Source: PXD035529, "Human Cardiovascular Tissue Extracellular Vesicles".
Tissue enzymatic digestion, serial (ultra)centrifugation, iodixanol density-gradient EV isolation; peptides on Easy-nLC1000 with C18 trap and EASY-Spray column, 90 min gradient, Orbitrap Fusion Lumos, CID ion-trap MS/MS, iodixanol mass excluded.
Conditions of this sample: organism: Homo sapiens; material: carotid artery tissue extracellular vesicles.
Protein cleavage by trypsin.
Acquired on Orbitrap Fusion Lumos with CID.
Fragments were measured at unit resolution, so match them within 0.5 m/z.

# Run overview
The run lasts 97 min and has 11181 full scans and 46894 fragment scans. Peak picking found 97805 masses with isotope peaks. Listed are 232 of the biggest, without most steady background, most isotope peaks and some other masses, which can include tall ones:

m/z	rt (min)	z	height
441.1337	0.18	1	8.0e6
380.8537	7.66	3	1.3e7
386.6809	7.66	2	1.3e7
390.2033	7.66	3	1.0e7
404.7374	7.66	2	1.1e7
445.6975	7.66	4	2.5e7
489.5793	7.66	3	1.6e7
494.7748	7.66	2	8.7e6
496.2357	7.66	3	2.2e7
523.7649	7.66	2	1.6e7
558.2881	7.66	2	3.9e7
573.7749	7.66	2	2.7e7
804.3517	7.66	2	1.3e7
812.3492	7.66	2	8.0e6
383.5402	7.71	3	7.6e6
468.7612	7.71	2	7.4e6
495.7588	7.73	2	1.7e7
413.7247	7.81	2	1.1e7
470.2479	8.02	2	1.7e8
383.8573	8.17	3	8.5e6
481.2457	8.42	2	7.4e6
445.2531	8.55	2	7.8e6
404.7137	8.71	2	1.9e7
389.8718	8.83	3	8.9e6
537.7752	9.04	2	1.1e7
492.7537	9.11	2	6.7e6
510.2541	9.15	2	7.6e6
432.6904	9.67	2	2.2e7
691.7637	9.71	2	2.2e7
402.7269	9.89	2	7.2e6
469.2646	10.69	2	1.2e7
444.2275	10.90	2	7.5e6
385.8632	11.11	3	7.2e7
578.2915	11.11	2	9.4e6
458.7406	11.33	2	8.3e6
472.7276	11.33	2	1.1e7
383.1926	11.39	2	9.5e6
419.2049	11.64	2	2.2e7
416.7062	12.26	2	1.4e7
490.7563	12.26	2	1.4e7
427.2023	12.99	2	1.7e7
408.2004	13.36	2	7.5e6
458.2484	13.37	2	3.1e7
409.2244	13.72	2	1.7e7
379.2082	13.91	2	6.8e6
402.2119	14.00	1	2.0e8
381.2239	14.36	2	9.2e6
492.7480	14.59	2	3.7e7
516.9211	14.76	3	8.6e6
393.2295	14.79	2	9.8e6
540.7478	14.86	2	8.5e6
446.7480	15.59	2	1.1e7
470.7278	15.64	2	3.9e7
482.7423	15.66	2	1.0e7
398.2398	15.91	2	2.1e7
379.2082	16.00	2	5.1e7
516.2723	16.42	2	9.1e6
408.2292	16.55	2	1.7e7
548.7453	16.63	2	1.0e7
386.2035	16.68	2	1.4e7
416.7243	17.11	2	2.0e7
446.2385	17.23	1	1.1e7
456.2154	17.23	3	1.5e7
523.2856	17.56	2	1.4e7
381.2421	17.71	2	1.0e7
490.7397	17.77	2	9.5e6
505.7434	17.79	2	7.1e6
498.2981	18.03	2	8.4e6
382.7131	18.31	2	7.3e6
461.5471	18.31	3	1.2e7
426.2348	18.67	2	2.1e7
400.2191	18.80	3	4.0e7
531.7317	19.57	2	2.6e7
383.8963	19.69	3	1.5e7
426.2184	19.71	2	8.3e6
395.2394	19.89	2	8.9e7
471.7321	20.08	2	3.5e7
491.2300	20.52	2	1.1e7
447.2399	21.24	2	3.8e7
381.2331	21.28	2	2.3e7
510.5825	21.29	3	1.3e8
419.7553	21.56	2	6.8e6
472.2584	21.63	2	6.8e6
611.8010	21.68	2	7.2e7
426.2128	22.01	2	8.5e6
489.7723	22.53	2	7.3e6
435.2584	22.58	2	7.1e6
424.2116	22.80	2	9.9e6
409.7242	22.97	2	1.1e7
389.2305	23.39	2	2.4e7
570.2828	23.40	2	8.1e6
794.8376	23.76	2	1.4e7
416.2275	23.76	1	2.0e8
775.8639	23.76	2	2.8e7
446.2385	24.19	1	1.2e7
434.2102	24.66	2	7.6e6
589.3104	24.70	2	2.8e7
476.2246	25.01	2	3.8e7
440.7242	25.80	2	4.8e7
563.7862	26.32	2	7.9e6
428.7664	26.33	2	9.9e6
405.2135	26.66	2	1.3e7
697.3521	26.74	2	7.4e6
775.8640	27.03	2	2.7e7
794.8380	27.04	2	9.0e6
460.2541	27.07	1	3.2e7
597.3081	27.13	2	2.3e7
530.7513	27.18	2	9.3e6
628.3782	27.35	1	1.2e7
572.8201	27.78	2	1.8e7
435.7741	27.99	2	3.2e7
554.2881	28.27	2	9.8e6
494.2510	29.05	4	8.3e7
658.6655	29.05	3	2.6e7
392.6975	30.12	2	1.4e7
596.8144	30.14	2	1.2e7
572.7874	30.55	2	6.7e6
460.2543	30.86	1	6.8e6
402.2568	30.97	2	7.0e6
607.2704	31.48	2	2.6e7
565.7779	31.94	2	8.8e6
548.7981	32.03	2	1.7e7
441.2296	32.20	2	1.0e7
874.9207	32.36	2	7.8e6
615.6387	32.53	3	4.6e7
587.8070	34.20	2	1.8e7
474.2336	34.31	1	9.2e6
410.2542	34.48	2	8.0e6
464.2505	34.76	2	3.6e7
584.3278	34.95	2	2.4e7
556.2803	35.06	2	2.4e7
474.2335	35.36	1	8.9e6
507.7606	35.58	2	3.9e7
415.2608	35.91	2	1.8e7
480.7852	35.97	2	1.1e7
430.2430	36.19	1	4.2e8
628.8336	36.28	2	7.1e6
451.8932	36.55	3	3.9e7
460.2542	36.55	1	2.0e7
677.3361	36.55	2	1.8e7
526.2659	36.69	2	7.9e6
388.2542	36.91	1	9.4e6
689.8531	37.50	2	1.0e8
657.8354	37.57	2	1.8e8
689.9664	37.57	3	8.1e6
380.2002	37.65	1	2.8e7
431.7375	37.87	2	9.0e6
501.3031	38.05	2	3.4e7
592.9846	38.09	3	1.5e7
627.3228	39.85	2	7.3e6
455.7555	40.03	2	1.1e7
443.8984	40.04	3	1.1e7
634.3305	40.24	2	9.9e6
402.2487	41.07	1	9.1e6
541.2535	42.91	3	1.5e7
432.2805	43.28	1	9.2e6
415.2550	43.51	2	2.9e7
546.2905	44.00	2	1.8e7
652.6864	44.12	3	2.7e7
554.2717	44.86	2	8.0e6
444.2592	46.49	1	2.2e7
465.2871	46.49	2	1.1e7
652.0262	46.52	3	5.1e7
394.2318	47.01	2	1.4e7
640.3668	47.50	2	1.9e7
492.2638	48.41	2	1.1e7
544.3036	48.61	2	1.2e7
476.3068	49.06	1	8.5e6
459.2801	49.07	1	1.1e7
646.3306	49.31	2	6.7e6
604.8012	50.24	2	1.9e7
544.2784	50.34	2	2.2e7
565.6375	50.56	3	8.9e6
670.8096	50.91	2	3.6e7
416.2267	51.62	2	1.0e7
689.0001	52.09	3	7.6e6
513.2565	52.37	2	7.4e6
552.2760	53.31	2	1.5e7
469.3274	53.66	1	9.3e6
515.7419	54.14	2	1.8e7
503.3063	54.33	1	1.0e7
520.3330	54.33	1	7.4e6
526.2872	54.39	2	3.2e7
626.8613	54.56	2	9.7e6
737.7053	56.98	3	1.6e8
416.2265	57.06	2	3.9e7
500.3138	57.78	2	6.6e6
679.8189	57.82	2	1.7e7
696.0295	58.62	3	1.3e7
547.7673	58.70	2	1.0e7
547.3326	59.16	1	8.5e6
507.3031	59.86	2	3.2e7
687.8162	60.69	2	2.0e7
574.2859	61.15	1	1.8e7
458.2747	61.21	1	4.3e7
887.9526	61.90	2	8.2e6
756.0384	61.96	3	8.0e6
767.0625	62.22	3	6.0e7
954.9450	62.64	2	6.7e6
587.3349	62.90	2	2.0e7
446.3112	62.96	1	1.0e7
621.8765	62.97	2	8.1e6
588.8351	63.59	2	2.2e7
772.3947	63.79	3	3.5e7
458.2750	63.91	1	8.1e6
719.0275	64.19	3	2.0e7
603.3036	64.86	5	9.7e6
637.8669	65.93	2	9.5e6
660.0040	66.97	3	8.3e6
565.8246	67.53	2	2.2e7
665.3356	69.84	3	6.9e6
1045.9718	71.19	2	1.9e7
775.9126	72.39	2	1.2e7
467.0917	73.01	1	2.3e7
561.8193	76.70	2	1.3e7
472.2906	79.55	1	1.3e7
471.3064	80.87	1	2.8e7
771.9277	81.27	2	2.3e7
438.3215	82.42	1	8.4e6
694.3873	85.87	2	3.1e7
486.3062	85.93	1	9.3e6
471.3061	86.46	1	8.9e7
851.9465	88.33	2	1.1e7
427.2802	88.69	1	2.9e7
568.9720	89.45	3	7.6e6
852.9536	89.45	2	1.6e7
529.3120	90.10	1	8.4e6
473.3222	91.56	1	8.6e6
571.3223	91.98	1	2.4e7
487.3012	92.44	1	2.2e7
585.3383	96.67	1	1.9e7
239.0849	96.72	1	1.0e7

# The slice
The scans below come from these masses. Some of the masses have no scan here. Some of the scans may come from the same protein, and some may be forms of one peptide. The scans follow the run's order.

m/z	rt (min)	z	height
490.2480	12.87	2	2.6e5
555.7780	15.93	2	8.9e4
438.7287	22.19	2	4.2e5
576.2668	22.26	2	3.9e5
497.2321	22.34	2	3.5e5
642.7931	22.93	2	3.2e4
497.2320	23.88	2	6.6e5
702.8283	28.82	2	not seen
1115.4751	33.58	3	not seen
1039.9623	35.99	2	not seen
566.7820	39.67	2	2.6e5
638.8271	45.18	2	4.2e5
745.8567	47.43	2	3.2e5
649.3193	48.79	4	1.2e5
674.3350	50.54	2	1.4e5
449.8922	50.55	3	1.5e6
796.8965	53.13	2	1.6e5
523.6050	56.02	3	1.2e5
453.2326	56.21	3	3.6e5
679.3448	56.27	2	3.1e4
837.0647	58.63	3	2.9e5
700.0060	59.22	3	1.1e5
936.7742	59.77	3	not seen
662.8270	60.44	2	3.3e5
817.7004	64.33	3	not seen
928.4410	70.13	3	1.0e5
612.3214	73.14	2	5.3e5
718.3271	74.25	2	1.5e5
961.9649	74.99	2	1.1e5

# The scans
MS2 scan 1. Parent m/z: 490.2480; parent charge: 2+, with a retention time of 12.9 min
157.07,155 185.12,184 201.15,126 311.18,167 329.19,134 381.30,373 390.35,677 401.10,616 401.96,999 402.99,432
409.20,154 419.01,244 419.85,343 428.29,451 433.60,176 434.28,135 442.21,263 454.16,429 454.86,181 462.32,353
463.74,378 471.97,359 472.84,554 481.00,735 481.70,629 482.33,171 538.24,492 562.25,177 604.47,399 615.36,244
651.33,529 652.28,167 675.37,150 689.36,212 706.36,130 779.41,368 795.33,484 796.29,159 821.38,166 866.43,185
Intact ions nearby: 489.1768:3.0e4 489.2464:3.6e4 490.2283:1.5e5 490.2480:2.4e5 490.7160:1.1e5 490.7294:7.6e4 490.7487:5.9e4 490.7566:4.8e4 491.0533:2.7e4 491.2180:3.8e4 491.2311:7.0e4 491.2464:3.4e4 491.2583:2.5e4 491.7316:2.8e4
Identified fragments:
| m/z | ion |
|---|---|
| 409.20 | y3 +M(diox)AR |
| 538.24 | y4 +E |
| 651.33 | y5 +L |
| 779.41 | y6 +Q |
| 390.35 | y6^2 |
| 866.43 | y7 +S |
| 201.15 | b2 +IS |
| 329.19 | b3 +Q |
| 442.21 | b4 +L |
| 157.07 | y1-H2O |
| 311.18 | b3-H2O |
| 706.36 | a6 |
| 481.00 | prec-H2O^2 |
| 652.28 | y5 iso1 |
Sequences that fit:
#1 ISQLEM(diox)AR (0.90)
Protein: Moesin (MSN, P26038)

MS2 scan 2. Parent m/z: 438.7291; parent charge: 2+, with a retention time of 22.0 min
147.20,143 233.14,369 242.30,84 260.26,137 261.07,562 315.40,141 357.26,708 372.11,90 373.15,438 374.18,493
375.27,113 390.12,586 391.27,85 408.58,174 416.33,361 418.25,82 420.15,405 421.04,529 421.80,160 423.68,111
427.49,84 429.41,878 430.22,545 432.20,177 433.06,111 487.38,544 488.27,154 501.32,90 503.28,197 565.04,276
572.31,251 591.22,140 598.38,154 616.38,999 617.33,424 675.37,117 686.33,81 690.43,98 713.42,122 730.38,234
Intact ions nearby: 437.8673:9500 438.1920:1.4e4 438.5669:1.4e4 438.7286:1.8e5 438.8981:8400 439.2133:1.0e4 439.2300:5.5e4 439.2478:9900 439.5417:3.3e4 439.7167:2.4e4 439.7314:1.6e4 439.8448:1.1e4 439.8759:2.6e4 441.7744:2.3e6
Identified fragments:
| m/z | ion |
|---|---|
| 147.20 | y1 +K |
| 260.26 | y2 +I |
| 374.18 | y3 +N |
| 487.38 | y4 +I |
| 616.38 | y5 +E |
| 713.42 | y6 +P |
| 261.07 | b2 +M(diox)P |
| 390.12 | b3 +E |
| 503.28 | b4 +I |
| 730.38 | b6 +NI |
| 242.30 | y2-H2O |
| 598.38 | y5-H2O |
| 372.11 | b3-H2O |
| 233.14 | a2 |
| 357.26 | y6^2 or y3-NH3 |
| 429.41 | prec-H2O^2 |
| 375.27 | y3 iso1 |
| 391.27 | b3 iso1 |
| 488.27 | y4 iso1 |
Sequences that fit:
#1 M(diox)PEINIK (0.85)
Protein: Neuroblast differentiation-associated protein AHNAK (AHNAK, Q09666)

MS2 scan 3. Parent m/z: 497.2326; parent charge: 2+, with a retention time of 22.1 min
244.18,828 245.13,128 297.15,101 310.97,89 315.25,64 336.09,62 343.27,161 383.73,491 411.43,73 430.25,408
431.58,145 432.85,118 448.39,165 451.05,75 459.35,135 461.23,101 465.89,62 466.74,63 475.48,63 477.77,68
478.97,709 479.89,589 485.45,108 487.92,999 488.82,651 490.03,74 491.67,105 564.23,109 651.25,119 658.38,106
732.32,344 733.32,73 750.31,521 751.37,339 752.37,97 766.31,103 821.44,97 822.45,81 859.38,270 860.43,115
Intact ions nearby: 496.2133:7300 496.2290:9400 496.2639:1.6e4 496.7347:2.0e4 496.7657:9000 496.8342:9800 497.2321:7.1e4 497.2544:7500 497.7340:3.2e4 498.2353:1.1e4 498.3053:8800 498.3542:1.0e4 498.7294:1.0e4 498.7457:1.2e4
Identified fragments:
| m/z | ion |
|---|---|
| 244.18 | y2 +PK |
| 343.27 | y3 +V |
| 430.25 | y4 +S |
| 658.38 | y6 +DI |
| 821.44 | y7 +M(diox) |
| 411.43 | y7^2 |
| 336.09 | b3 +GDM(diox) |
| 451.05 | b4 +D |
| 564.23 | b5 +I |
| 651.25 | b6 +S |
| 750.31 | b7 +V |
| 732.32 | b7-H2O |
| 487.92 | prec-H2O^2 |
Sequences that fit:
#1 GDM(diox)DISVPK (0.90)
Protein: Neuroblast differentiation-associated protein AHNAK (AHNAK, Q09666)

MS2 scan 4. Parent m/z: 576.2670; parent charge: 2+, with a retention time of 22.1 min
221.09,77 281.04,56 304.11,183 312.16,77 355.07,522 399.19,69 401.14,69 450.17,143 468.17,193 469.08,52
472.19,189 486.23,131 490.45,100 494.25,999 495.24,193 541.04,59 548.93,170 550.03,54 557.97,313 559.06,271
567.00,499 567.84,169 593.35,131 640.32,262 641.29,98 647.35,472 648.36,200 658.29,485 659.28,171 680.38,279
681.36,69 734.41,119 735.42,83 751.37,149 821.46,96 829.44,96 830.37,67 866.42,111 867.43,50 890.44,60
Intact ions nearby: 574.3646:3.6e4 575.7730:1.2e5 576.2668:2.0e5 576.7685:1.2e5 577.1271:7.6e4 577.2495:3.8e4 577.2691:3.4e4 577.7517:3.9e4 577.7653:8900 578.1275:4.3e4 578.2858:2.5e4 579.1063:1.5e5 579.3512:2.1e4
Identified fragments:
| m/z | ion |
|---|---|
| 494.25 | y4 |
| 593.35 | y5 +V |
| 680.38 | y6 +S |
| 751.37 | y7 +A |
| 866.42 | y8 +D |
| 490.45 | y9^2 +L |
| 401.14 | b4 |
| 472.19 | b5 +A |
| 658.29 | b7 +SV |
| 734.41 | y7-NH3 |
| 640.32 | b7-H2O |
| 567.00 | prec-H2O^2 |
| 495.24 | y4 iso1 |
| 641.29 | b7-H2O iso1 |
| 659.28 | b7 iso1 |
| 681.36 | y6 iso1 |
| 867.43 | y8 iso1 |
Sequences that fit:
#1 GDLDASVPSM(diox)K (0.85)
Protein: Neuroblast differentiation-associated protein AHNAK (AHNAK, Q09666)

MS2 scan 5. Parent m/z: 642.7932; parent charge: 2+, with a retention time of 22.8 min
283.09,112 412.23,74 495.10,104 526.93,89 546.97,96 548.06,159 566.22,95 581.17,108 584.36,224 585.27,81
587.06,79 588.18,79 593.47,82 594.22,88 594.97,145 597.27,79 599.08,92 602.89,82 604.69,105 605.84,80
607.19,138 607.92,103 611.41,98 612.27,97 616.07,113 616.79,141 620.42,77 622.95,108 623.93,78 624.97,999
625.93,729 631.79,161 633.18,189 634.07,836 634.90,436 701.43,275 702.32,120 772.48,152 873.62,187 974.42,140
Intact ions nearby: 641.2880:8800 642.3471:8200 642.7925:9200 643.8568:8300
Identified fragments:
| m/z | ion |
|---|---|
| 701.43 | y6 |
| 772.48 | y7 +A |
| 873.62 | y8 +T |
| 974.42 | y9 +T |
| 412.23 | b3 +M(diox)FT |
| 584.36 | b5 +TA |
| 566.22 | b5-H2O |
| 283.09 | a2 |
| 634.07 | prec-H2O^2 |
| 585.27 | b5 iso1 |
| 702.32 | y6 iso1 |
Sequences that fit:
#1 M(diox)FTTAPDQVDK (0.90)
Protein: Ceruloplasmin (CP, P00450)

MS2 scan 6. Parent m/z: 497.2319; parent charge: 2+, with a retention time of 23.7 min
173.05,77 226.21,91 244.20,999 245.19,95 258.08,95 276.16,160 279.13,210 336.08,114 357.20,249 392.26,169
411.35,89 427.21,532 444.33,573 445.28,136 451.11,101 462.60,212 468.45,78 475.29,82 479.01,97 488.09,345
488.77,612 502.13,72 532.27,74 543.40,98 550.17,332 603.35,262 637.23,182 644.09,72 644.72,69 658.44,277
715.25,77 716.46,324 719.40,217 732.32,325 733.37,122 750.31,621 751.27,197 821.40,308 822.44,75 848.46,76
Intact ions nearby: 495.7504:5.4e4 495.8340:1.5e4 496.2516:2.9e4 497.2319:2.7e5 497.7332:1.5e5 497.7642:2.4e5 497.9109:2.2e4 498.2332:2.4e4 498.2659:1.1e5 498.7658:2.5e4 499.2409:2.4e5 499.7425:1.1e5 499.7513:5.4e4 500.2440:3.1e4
Identified fragments:
| m/z | ion |
|---|---|
| 244.20 | y2 +PK |
| 357.20 | y3 +L |
| 444.33 | y4 +S |
| 543.40 | y5 +V |
| 658.44 | y6 +D |
| 821.40 | y7 +M(diox) |
| 411.35 | y7^2 |
| 173.05 | b2 +GD |
| 336.08 | b3 +M(diox) |
| 451.11 | b4 +D |
| 550.17 | b5 +V |
| 637.23 | b6 +S |
| 750.31 | b7 +L |
| 226.21 | y2-H2O |
| 532.27 | b5-H2O |
| 732.32 | b7-H2O |
| 488.09 | prec-H2O^2 |
| 445.28 | y4 iso1 |
| 733.37 | b7-H2O iso1 |
| 751.27 | b7 iso1 |
| 822.44 | y7 iso1 |
Sequences that fit:
#1 GDM(diox)DVSLPK (0.90)
Protein: Neuroblast differentiation-associated protein AHNAK (AHNAK, Q09666)

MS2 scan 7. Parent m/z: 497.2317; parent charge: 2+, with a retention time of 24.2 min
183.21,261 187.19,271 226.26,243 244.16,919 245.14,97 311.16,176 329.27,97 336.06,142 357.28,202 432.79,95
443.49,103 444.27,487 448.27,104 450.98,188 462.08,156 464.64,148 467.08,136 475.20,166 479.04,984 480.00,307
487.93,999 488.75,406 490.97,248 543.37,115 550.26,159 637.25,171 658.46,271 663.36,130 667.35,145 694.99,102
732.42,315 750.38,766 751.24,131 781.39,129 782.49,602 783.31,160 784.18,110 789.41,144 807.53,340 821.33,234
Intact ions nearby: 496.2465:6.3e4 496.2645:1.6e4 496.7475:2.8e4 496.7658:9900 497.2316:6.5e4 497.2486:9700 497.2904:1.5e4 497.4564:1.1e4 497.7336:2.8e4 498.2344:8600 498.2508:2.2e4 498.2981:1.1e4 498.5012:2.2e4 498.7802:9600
Same precursor as scan 6. Recurring here: scan 6's b6, b7, y2, y3, y4, y5, y6 and y7.
Identified fragments:
| m/z | ion |
|---|---|
| 244.16 | y2 +PK |
| 357.28 | y3 +L |
| 444.27 | y4 +S |
| 543.37 | y5 +V |
| 658.46 | y6 +D |
| 821.33 | y7 +M(diox) |
| 336.06 | b3 +GDM(diox) |
| 550.26 | b5 +DV |
| 637.25 | b6 +S |
| 750.38 | b7 +L |
| 226.26 | y2-H2O |
| 487.93 | prec-H2O^2 |
| 751.24 | b7 iso1 |
Sequences that fit:
#1 GDM(diox)DVSLPK (0.85)
Protein: Neuroblast differentiation-associated protein AHNAK (AHNAK, Q09666)

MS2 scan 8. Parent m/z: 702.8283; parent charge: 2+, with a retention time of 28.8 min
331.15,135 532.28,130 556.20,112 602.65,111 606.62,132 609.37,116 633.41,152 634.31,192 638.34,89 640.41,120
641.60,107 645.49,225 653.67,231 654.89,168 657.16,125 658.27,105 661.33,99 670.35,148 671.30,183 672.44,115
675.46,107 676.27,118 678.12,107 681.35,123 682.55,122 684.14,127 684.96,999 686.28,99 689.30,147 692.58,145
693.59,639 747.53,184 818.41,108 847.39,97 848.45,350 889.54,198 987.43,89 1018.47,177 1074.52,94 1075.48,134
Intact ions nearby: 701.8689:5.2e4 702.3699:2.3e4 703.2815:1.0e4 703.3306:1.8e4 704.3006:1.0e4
Identified fragments:
| m/z | ion |
|---|---|
| 331.15 | y3 +SPK |
| 689.30 | y7 |
| 818.41 | y8 +E |
| 889.54 | y9 +A |
| 1018.47 | y10 +E |
| 1075.48 | y11 +G |
| 987.43 | b10 |
| 1074.52 | b11 +S |
| 671.30 | y7-H2O |
| 693.59 | prec-H2O^2 |
Sequences that fit:
#1 SLEGEAEAEASSPK (0.99)
Protein: Neuroblast differentiation-associated protein AHNAK (AHNAK, Q09666)

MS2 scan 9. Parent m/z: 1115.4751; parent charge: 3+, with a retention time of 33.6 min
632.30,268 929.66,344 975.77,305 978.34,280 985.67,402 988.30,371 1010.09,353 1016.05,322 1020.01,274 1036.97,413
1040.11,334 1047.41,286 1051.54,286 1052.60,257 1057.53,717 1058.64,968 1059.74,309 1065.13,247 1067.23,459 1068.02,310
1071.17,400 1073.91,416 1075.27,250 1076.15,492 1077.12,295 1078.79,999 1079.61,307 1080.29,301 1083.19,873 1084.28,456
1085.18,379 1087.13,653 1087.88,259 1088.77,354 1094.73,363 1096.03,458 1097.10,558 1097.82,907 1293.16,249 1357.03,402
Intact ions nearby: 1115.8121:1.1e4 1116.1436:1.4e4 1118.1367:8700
Identified fragments:
| m/z | ion |
|---|---|
| 632.30 | y6 |
| 1096.03 | y20^2 |
| 1057.53 | b10 |
| 985.67 | b18^2 |
| 1357.03 | b25^2 |
| 1051.54 | y19-H2O^2 |
Sequences that fit:
#1 TAM(diox)STPHVAEPAENEQDEQDENGAEASADLR (0.35)
Protein: Moesin (MSN, P26038), if the peptide is right

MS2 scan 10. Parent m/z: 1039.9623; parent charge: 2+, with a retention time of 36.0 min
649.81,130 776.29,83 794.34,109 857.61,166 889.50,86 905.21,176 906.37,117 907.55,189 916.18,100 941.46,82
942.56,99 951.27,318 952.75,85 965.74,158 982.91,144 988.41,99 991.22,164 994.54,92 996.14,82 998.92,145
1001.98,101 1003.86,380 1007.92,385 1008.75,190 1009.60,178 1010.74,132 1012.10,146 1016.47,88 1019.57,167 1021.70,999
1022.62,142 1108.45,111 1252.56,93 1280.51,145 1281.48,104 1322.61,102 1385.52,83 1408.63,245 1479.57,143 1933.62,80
Identified fragments: -
Sequences that fit: unidentified

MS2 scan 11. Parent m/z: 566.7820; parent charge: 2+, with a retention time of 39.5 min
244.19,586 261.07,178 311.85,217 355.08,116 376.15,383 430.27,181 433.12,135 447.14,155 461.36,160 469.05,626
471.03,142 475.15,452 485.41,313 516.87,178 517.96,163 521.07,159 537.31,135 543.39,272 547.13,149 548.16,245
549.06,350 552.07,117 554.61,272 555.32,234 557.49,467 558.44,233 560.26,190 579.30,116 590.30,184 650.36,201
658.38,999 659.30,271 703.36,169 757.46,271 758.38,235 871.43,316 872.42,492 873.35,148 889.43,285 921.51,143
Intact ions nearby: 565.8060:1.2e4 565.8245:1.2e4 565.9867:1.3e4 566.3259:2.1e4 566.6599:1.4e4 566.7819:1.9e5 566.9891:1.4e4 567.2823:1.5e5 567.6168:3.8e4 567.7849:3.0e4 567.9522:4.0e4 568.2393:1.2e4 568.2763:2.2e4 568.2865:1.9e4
Identified fragments:
| m/z | ion |
|---|---|
| 244.19 | y2 +PK |
| 430.27 | y4 +SV |
| 543.39 | y5 +I |
| 658.38 | y6 +D |
| 757.46 | y7 +V |
| 872.42 | y8 +D |
| 485.41 | y9^2 +P |
| 261.07 | b2 +M(diox)P |
| 376.15 | b3 +D |
| 475.15 | b4 +V |
| 590.30 | b5 +D |
| 703.36 | b6 +I |
| 889.43 | b8 +SV |
| 871.43 | b8-H2O |
| 447.14 | a4 |
| 557.49 | prec-H2O^2 |
| 659.30 | y6 iso1 |
| 873.35 | y8 iso1 |
Sequences that fit:
#1 M(diox)PDVDISVPK (0.90)
Protein: Neuroblast differentiation-associated protein AHNAK (AHNAK, Q09666)

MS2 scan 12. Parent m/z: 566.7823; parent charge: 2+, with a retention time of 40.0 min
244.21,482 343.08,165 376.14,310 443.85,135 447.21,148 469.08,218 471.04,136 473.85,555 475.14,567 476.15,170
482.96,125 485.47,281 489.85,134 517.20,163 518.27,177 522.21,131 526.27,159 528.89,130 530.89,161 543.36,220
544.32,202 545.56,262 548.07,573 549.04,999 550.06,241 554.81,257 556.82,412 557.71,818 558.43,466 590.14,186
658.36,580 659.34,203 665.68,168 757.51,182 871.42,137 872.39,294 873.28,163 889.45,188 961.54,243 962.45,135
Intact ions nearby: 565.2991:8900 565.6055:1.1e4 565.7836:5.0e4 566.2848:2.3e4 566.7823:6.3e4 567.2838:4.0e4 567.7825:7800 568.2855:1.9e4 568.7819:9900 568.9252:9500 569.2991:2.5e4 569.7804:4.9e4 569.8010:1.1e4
Same precursor as scan 11. A modification may sit on another residue here, which would move the fragments between the two sites. Recurring here: that scan's b4, b5, b8, y2, y5, y6, y7 and y8.
Identified fragments:
| m/z | ion |
|---|---|
| 244.21 | y2 +PK |
| 543.36 | y5 +ISV |
| 658.36 | y6 +D |
| 757.51 | y7 +V |
| 872.39 | y8 +D |
| 376.14 | b3 +M(ox)P(ox)D |
| 475.14 | b4 +V |
| 590.14 | b5 +D |
| 889.45 | b8 +ISV |
| 871.42 | b8-H2O |
| 447.21 | a4 |
| 557.71 | prec-H2O^2 |
| 476.15 | b4 iso1 |
| 659.34 | y6 iso1 |
| 873.28 | y8 iso1 |
Sequences that fit:
#1 M(ox)P(ox)DVDISVPK (0.90)
Protein: Neuroblast differentiation-associated protein AHNAK (AHNAK, Q09666)

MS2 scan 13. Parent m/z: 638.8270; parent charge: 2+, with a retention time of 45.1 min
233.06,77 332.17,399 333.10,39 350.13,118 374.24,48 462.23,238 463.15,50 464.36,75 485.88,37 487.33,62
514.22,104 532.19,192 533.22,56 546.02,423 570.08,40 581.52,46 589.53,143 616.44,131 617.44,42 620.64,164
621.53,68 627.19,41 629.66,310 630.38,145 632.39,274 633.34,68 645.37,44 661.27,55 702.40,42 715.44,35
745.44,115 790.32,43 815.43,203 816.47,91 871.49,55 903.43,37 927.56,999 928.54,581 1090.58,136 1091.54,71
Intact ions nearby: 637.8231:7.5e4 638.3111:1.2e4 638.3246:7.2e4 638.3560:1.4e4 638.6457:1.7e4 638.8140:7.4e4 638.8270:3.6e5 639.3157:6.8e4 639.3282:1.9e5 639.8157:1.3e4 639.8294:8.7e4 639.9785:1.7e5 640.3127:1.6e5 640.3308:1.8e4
Identified fragments:
| m/z | ion |
|---|---|
| 374.24 | y3 +NLK |
| 487.33 | y4 +L |
| 616.44 | y5 +E |
| 715.44 | y6 +V |
| 927.56 | y8 +PD |
| 464.36 | y8^2 |
| 1090.58 | y9 +M(diox) |
| 546.02 | y9^2 |
| 589.53 | y10^2 +S |
| 350.13 | b3 +VSM(diox) |
| 661.27 | b6 +PDV |
| 790.32 | b7 +E |
| 903.43 | b8 +L |
| 332.17 | b3-H2O |
| 629.66 | prec-H2O^2 |
| 617.44 | y5 iso1 |
| 928.54 | y8 iso1 |
| 1091.54 | y9 iso1 |
Sequences that fit:
#1 VSM(diox)PDVELNLK (0.90)
Protein: Neuroblast differentiation-associated protein AHNAK (AHNAK, Q09666)

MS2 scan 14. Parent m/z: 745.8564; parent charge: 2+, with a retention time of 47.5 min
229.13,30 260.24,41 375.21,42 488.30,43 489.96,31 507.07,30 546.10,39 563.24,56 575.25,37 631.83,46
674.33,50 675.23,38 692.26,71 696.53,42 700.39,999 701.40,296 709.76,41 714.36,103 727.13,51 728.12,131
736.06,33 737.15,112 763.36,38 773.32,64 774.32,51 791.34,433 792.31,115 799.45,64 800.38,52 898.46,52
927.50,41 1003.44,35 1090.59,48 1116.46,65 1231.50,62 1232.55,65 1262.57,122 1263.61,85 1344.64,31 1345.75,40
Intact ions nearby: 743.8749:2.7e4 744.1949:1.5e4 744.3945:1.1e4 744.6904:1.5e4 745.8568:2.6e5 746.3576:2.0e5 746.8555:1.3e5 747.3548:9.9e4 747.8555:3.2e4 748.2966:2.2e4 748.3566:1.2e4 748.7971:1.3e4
Identified fragments:
| m/z | ion |
|---|---|
| 260.24 | y2 +IK |
| 375.21 | y3 +D |
| 488.30 | y4 +L |
| 700.39 | y6 +PD |
| 799.45 | y7 +V |
| 927.50 | y8 +Q |
| 1090.59 | y9 +M(diox) |
| 1262.57 | y11 +GD |
| 631.83 | y11^2 |
| 696.53 | y12^2 +E |
| 229.13 | b2 +VE |
| 692.26 | b6 |
| 791.34 | b7 +V |
| 1003.44 | b9 +PD |
| 1116.46 | b10 +L |
| 1231.50 | b11 +D |
| 1344.64 | b12 +I |
| 546.10 | b5-H2O |
| 674.33 | b6-H2O |
| 773.32 | b7-H2O |
| 763.36 | a7 |
| 737.15 | prec-H2O^2 |
| 701.40 | y6 iso1 |
| 792.31 | b7 iso1 |
| 1263.61 | y11 iso1 |
Sequences that fit:
#1 VEGDM(diox)QVPDLDIK (0.90)
Protein: Neuroblast differentiation-associated protein AHNAK (AHNAK, Q09666)

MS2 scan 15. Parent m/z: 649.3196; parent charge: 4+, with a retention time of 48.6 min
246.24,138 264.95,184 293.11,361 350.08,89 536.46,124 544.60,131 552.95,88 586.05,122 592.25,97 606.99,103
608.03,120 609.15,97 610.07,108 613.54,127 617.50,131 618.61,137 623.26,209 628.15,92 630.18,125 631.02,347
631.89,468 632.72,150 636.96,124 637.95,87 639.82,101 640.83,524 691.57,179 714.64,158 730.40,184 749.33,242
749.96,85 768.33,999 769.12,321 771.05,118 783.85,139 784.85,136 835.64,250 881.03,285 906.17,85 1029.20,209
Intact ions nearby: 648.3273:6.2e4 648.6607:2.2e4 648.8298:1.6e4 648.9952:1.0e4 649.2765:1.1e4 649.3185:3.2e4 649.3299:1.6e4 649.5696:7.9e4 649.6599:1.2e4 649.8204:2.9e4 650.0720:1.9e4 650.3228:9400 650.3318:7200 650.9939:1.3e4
Identified fragments: -
Sequences that fit: not identified

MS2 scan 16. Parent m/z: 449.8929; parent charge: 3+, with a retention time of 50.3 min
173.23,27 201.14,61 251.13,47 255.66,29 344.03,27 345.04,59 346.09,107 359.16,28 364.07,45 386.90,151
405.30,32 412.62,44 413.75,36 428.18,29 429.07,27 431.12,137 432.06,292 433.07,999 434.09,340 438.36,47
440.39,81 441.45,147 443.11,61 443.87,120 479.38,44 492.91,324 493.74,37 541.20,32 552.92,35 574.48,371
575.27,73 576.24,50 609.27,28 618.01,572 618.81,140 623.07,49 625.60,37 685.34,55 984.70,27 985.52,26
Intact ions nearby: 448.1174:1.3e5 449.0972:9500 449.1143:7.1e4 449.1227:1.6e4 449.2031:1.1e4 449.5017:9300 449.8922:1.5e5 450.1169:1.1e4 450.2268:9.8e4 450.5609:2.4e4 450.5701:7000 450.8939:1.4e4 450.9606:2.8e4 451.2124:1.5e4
Identified fragments:
| m/z | ion |
|---|---|
| 255.66 | y4^2 |
| 386.90 | y6^2 +FD |
| 984.70 | y8 +PD |
| 492.91 | y8^2 |
| 574.48 | y9^2 +M(diox) |
| 618.01 | y10^2 +S |
| 201.14 | b2 +IS |
| 364.07 | b3 +M(diox) |
| 346.09 | b3-H2O |
| 443.11 | b4-H2O |
| 173.23 | a2 |
Sequences that fit:
#1 ISM(diox)PDFDLHLK (0.90)
Protein: Neuroblast differentiation-associated protein AHNAK (AHNAK, Q09666)

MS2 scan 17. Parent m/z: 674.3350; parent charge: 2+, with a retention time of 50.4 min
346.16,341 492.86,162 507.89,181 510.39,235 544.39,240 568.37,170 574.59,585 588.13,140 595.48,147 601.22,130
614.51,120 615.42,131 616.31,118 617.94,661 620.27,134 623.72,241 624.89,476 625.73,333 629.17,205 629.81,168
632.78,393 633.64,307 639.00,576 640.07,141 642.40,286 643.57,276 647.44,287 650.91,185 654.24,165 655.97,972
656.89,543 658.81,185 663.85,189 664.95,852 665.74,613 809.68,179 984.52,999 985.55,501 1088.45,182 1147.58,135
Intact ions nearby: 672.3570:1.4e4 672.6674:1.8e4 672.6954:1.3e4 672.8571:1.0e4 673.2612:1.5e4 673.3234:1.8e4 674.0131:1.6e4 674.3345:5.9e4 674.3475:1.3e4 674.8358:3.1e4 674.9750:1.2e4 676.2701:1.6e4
The same neutral mass as scan 16, in a different charge state and at about the same time. Recurring here: scan 16's y8, y8^2, y9^2 and y10^2.
Identified fragments:
| m/z | ion |
|---|---|
| 510.39 | y4 |
| 984.52 | y8 |
| 492.86 | y8^2 |
| 1147.58 | y9 +M(diox) |
| 574.59 | y9^2 |
| 617.94 | y10^2 +S |
| 1088.45 | b9 |
| 346.16 | b3-H2O |
| 985.55 | y8 iso1 |
Sequences that fit:
#1 ISM(diox)PDFDLHLK (0.90)
Protein: Neuroblast differentiation-associated protein AHNAK (AHNAK, Q09666)

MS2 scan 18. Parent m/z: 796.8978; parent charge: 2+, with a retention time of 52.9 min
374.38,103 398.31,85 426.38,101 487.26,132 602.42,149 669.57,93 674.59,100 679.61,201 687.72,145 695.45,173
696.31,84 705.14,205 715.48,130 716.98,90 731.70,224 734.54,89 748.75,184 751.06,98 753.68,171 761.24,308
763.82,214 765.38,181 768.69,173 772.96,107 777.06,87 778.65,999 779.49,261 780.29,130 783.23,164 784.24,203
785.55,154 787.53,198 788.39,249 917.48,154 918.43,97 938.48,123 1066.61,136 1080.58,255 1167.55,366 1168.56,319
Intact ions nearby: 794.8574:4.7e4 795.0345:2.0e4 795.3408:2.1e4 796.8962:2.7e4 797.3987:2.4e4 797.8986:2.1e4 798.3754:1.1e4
Identified fragments:
| m/z | ion |
|---|---|
| 374.38 | y3 +NLK |
| 487.26 | y4 +L |
| 602.42 | y5 +D |
| 715.48 | y6 +I |
| 917.48 | y8 +SD |
| 1080.58 | y9 +M(diox) |
| 1167.55 | y10 +S |
| 705.14 | y12^2 +QI |
| 753.68 | y13^2 +P |
| 426.38 | b4 |
| 398.31 | a4 |
| 918.43 | y8 iso1 |
| 1168.56 | y10 iso1 |
Sequences that fit:
#1 SPQISM(diox)SDIDLNLK (0.90)
Protein: Neuroblast differentiation-associated protein AHNAK (AHNAK, Q09666)

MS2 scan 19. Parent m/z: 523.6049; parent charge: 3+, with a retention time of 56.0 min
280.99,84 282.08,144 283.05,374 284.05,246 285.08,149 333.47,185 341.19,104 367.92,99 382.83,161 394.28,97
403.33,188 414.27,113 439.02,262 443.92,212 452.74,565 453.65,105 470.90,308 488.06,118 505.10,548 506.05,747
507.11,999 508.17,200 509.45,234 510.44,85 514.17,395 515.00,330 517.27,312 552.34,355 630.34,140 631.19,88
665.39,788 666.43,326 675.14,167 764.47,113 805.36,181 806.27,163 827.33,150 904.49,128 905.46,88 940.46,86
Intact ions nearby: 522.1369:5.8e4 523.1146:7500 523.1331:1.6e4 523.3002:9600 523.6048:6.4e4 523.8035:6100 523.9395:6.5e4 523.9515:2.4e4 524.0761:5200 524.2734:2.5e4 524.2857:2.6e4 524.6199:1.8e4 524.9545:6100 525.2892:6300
Identified fragments:
| m/z | ion |
|---|---|
| 552.34 | y4 |
| 665.39 | y5 +L |
| 333.47 | y5^2 |
| 764.47 | y6 +V |
| 382.83 | y6^2 |
| 675.14 | y11^2 |
| 367.92 | b6^2 |
| 805.36 | b7 +A |
| 403.33 | b7^2 |
| 904.49 | b8 +V |
| 452.74 | b8^2 |
| 509.45 | b9^2 +L |
| 394.28 | b7-H2O^2 |
| 443.92 | b8-H2O^2 |
| 666.43 | y5 iso1 |
| 905.46 | b8 iso1 |
Sequences that fit:
#1 GM(diox)LREDAVLEYLK (0.40)
Protein: Moesin (MSN, P26038), if the peptide is right

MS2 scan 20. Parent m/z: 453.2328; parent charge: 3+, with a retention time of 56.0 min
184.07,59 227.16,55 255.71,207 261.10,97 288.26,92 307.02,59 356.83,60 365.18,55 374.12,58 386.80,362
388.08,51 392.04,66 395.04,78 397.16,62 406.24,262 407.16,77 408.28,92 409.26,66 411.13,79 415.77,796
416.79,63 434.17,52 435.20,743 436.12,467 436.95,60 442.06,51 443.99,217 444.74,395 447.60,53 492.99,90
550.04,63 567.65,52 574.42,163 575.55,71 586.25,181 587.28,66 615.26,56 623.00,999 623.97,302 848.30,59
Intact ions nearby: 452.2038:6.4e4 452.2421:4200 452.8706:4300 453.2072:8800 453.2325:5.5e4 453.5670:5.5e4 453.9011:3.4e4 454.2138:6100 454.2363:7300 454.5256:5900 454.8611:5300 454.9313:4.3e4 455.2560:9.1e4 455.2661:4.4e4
Identified fragments:
| m/z | ion |
|---|---|
| 397.16 | y3 +HLK |
| 255.71 | y4^2 +L |
| 386.80 | y6^2 +FD |
| 443.99 | y7^2 +D |
| 492.99 | y8^2 +P |
| 574.42 | y9^2 +M(diox) |
| 623.00 | y10^2 +P |
| 374.12 | b3 +IPM(diox) |
| 586.25 | b5 +PD |
| 848.30 | b7 +FD |
| 550.04 | b9^2 +LH |
| 415.77 | y10^3 or b7-H2O^2 |
| 587.28 | b5 iso1 |
Sequences that fit:
#1 IPM(diox)PDFDLHLK (0.90)
Protein: Neuroblast differentiation-associated protein AHNAK (AHNAK, Q09666)

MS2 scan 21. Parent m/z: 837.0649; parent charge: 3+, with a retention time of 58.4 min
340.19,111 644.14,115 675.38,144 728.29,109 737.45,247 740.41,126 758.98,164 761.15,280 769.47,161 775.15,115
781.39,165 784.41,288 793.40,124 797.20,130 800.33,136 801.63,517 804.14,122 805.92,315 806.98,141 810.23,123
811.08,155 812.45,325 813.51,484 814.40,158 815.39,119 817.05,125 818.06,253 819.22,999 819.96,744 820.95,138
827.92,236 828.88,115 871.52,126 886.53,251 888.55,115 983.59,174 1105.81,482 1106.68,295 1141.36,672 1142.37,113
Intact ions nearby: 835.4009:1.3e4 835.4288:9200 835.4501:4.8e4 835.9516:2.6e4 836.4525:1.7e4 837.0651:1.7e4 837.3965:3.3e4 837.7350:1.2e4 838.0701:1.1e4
Identified fragments:
| m/z | ion |
|---|---|
| 644.14 | y6 |
| 871.52 | y8 +NI |
| 781.39 | y14^2 |
| 1105.81 | y20^2 |
| 737.45 | y20^3 |
| 1141.36 | y21^2 +A |
| 761.15 | y21^3 |
| 804.14 | y22^3 +E |
| 819.96 | b15^2 |
| 740.41 | y7-NH3 |
| 793.40 | b8-H2O |
Sequences that fit:
#1 VEAPSLDVHM(diox)DSPDINIEGPDVK (0.35)
Protein: Neuroblast differentiation-associated protein AHNAK (AHNAK, Q09666), if the peptide is right

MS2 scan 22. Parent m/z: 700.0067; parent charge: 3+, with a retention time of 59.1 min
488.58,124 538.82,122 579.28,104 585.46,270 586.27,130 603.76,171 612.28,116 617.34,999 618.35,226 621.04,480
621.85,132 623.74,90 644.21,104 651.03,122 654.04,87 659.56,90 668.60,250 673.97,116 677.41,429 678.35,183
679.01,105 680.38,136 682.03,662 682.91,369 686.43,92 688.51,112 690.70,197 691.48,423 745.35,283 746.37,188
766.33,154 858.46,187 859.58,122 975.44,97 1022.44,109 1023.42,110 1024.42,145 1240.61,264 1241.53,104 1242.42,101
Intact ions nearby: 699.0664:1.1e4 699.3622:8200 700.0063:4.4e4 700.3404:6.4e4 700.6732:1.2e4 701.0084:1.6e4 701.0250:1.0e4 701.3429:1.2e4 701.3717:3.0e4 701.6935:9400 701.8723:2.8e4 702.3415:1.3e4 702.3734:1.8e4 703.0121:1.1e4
Identified fragments:
| m/z | ion |
|---|---|
| 617.34 | y6 |
| 745.35 | y7 +Q |
| 858.46 | y8 +I |
| 538.82 | y10^2 +FA |
| 1022.44 | b9 |
| 585.46 | b10^2 +F |
| 1240.61 | b11 +A |
| 621.04 | b11^2 |
| 677.41 | b12^2 +I |
| 651.03 | y12-H2O^2 |
| 618.35 | y6 iso1 |
| 859.58 | y8 iso1 |
| 1241.53 | b11 iso1 |
Sequences that fit:
#1 VTTM(diox)DAELEFAIQPNTTGK (0.35)
Protein: Moesin (MSN, P26038) (or a close relative), if the peptide is right

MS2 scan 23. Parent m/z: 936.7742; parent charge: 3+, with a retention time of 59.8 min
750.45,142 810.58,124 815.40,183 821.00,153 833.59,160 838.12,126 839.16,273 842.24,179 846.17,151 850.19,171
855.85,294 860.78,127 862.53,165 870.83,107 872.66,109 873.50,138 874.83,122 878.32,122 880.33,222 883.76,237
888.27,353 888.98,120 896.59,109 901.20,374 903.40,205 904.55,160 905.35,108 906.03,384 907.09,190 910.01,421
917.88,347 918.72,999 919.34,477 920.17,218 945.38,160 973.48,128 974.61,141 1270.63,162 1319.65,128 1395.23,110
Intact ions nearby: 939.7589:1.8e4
Identified fragments:
| m/z | ion |
|---|---|
| 945.38 | y8 |
| 833.59 | y16^2 |
| 918.72 | y18^2 +LG |
| 973.48 | b10 |
| 888.98 | b19^2 |
Sequences that fit:
#1 LTLSGSDSVILGDTTTSGASDEEDGQPR (0.60)
Protein: Serine incorporator 3 (SERINC3, Q13530), if the peptide is right

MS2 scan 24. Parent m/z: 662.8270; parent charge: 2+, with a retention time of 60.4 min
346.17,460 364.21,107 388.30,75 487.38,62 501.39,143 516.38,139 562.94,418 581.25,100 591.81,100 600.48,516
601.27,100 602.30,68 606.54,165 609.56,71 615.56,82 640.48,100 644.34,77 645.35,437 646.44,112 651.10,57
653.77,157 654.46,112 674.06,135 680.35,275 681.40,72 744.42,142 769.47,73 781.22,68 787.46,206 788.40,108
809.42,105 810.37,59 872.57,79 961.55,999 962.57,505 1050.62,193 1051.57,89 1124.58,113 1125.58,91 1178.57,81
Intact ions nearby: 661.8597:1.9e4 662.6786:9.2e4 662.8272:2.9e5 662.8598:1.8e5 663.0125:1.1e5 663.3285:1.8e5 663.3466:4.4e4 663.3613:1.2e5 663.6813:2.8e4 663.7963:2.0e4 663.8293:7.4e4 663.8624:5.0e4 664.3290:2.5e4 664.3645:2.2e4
Identified fragments:
| m/z | ion |
|---|---|
| 487.38 | y4 |
| 961.55 | y8 |
| 1124.58 | y9 +M(diox) |
| 562.94 | y9^2 |
| 606.54 | y10^2 +S |
| 364.21 | b3 +ISM(diox) |
| 1178.57 | b10 |
| 346.17 | b3-H2O |
| 653.77 | prec-H2O^2 |
| 962.57 | y8 iso1 |
| 1125.58 | y9 iso1 |
Sequences that fit:
#1 ISM(diox)PDFDLNLK (0.90)
Protein: Neuroblast differentiation-associated protein AHNAK (AHNAK, Q09666)

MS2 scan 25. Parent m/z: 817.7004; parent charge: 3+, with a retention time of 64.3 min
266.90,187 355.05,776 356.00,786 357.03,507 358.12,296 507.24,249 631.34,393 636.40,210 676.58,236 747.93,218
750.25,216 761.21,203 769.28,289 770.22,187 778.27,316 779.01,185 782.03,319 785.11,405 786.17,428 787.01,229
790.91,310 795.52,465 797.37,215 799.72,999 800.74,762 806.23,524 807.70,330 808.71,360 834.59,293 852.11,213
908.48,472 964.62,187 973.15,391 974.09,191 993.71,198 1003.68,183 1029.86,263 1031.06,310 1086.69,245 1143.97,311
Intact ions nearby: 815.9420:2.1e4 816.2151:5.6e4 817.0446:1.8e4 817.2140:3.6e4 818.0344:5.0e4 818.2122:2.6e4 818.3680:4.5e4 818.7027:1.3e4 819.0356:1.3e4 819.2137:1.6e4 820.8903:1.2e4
Identified fragments:
| m/z | ion |
|---|---|
| 507.24 | y4 |
| 636.40 | y5 +E |
| 795.52 | b13^2 |
| 852.11 | b14^2 +L |
| 908.48 | b15^2 +L |
| 973.15 | b16^2 +E |
| 1029.86 | b17^2 +L |
| 1086.69 | b18^2 +N |
| 1143.97 | b19^2 +N |
| 355.05 | b3-H2O |
Sequences that fit:
#1 EENLSMHQM(diox)LDQTLLELNNM(ox) (0.20)
#2 EENLSM(diox)HQMLDQTLLELNNM(ox) (0.15)
Localization is not certain.
Protein: Isoform 3 of Tropomyosin alpha-1 chain (TPM1, P09493-3) (or a close relative), if the peptide is right

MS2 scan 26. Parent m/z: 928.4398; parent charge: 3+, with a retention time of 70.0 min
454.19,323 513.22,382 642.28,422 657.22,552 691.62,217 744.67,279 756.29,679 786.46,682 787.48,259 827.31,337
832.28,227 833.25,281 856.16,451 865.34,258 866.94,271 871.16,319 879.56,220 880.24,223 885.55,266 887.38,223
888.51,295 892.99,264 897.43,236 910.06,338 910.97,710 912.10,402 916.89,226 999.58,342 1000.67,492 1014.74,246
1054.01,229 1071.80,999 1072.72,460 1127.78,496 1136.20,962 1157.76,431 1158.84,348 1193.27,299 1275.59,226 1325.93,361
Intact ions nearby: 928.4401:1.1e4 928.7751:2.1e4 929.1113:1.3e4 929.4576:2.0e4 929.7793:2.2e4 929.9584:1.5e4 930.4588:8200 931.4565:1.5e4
Identified fragments:
| m/z | ion |
|---|---|
| 657.22 | y7 |
| 786.46 | y8 +E |
| 885.55 | y9 +V |
| 691.62 | y14^2 |
| 756.29 | y15^2 +E |
| 1071.80 | y21^2 |
| 1136.20 | y22^2 +E |
| 513.22 | b5 |
| 642.28 | b6 +E |
| 892.99 | b17^2 |
| 865.34 | b9-H2O |
| 827.31 | b16-H2O^2 |
| 999.58 | y10 or b19^2 |
| 787.48 | y8 iso1 |
Sequences that fit:
#1 GDINIEGPSM(diox)NIEGPDLNVEGPEGGLK (0.35)
Protein: Neuroblast differentiation-associated protein AHNAK (AHNAK, Q09666), if the peptide is right

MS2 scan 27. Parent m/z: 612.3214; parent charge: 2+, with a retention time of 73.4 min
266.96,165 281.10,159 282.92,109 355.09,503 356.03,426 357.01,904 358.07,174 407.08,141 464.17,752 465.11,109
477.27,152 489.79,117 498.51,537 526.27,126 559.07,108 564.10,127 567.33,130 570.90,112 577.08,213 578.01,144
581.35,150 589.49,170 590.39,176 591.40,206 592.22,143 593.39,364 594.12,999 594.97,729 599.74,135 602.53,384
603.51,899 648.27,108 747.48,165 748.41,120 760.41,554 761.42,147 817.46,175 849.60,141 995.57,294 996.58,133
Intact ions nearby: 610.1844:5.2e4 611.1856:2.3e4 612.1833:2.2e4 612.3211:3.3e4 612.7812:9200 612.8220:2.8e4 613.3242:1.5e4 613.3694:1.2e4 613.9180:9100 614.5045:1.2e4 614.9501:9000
Identified fragments:
| m/z | ion |
|---|---|
| 407.08 | y3 +PM(diox)K |
| 464.17 | y4 +G |
| 747.48 | y7 +GLI |
| 995.57 | y9 +FT |
| 498.51 | y9^2 |
| 477.27 | b4 |
| 760.41 | b7 +GLI |
| 817.46 | b8 +G |
| 603.51 | prec-H2O^2 |
| 465.11 | y4 iso1 |
| 761.42 | b7 iso1 |
| 996.58 | y9 iso1 |
Sequences that fit:
#1 DIFTGLIGPM(diox)K (0.85)
Protein: Ceruloplasmin (CP, P00450)

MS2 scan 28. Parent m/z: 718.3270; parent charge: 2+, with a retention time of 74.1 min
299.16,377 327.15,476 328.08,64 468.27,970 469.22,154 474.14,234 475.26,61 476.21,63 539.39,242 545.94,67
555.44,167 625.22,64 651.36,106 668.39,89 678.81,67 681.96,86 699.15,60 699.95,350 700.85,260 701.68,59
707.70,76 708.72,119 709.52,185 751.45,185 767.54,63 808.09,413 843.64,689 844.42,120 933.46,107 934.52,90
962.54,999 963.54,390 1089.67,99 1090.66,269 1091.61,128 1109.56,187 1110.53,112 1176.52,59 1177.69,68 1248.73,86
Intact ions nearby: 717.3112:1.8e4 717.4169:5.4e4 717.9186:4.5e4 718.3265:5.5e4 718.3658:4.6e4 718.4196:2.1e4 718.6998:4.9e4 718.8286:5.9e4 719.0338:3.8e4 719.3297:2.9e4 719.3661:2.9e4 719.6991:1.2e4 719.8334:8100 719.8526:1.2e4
Identified fragments:
| m/z | ion |
|---|---|
| 651.36 | y5 |
| 962.54 | y8 +PDV |
| 1109.56 | y9 +F |
| 555.44 | y9^2 |
| 327.15 | b2 +M(diox)Y |
| 474.14 | b3 +F |
| 1176.52 | b9 |
| 668.39 | b5-H2O |
| 299.16 | a2 |
| 709.52 | prec-H2O^2 |
| 475.26 | b3 iso1 |
| 963.54 | y8 iso1 |
| 1110.53 | y9 iso1 |
Sequences that fit:
#1 M(diox)YFPDVEFDIK (0.40)
Protein: Neuroblast differentiation-associated protein AHNAK (AHNAK, Q09666), if the peptide is right

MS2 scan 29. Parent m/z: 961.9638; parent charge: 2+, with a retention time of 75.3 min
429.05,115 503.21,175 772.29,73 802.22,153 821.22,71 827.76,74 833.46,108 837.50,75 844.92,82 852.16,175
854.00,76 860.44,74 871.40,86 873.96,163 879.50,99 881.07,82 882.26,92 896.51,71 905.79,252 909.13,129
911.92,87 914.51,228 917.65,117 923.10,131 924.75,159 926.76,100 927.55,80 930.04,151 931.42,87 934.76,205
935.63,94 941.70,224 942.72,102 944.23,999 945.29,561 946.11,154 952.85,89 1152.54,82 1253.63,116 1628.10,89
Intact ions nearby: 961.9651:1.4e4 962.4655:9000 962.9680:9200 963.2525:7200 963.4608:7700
Identified fragments:
| m/z | ion |
|---|---|
| 1253.63 | y10 |
| 905.79 | y15^2 |
| 833.46 | b7 |
| 1152.54 | b10 +YGV |
| 896.51 | y15-H2O^2 |
| 952.85 | prec-H2O^2 |
Sequences that fit:
#1 IAQDLEM(diox)YGVNYFSIK (0.40)
Protein: Moesin (MSN, P26038), if the peptide is right

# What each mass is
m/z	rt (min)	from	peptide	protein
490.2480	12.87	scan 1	ISQLEM(diox)AR	MSN
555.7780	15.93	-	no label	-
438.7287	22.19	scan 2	M(diox)PEINIK	AHNAK
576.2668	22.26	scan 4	GDLDASVPSM(diox)K	AHNAK
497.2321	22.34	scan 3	GDM(diox)DISVPK	AHNAK
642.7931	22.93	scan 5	M(diox)FTTAPDQVDK	CP
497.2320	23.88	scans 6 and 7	GDM(diox)DVSLPK	AHNAK
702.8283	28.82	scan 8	SLEGEAEAEASSPK	AHNAK
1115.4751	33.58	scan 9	TAM(diox)STPHVAEPAENEQDEQDENGAEASADLR (only a guess)	MSN, if the peptide is right
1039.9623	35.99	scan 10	no label	-
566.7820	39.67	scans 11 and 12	M(diox)PDVDISVPK	AHNAK
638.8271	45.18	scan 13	VSM(diox)PDVELNLK	AHNAK
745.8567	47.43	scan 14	VEGDM(diox)QVPDLDIK	AHNAK
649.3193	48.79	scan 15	no label	-
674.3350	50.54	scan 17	ISM(diox)PDFDLHLK	AHNAK
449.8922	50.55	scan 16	ISM(diox)PDFDLHLK	AHNAK
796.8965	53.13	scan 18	SPQISM(diox)SDIDLNLK	AHNAK
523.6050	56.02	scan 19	GM(diox)LREDAVLEYLK (only a guess)	MSN, if the peptide is right
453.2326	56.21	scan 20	IPM(diox)PDFDLHLK	AHNAK
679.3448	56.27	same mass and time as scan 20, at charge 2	IPM(diox)PDFDLHLK	AHNAK
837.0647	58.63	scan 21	VEAPSLDVHM(diox)DSPDINIEGPDVK (only a guess)	AHNAK, if the peptide is right
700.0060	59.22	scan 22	VTTM(diox)DAELEFAIQPNTTGK (only a guess)	MSN (or a close relative), if the peptide is right
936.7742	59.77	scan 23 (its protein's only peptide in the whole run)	LTLSGSDSVILGDTTTSGASDEEDGQPR (uncertain)	SERINC3, if the peptide is right (rests on one peptide)
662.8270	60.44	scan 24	ISM(diox)PDFDLNLK	AHNAK
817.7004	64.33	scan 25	EENLSMHQM(diox)LDQTLLELNNM(ox) (only a guess)	TPM1 (or a close relative), if the peptide is right
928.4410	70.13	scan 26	GDINIEGPSM(diox)NIEGPDLNVEGPEGGLK (only a guess)	AHNAK, if the peptide is right
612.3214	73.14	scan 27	DIFTGLIGPM(diox)K	CP
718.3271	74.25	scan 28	M(diox)YFPDVEFDIK (only a guess)	AHNAK, if the peptide is right
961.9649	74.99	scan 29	IAQDLEM(diox)YGVNYFSIK (only a guess)	MSN, if the peptide is right

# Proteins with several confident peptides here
- Scans 2, 3, 4, 6, 7, 8, 11, 12, 13, 14, 16, 17, 18, 20 and 24: 12 peptides of Neuroblast differentiation-associated protein AHNAK (AHNAK, Q09666). These scans cover residues 2579-2589, 2963-2973, 3107-3115, 3415-3425, 3671-3681, 3898-3910, 4516-4529, 4535-4543, 4839-4845, 5145-5154, 5313-5323 and 5752-5765 of its 5890 residues. Scans 21, 26 and 28 may belong here too.
- Scans 5 and 27: 2 peptides of Ceruloplasmin (CP, P00450). These scans cover residues 548-558 and 599-609 of its 1065 residues.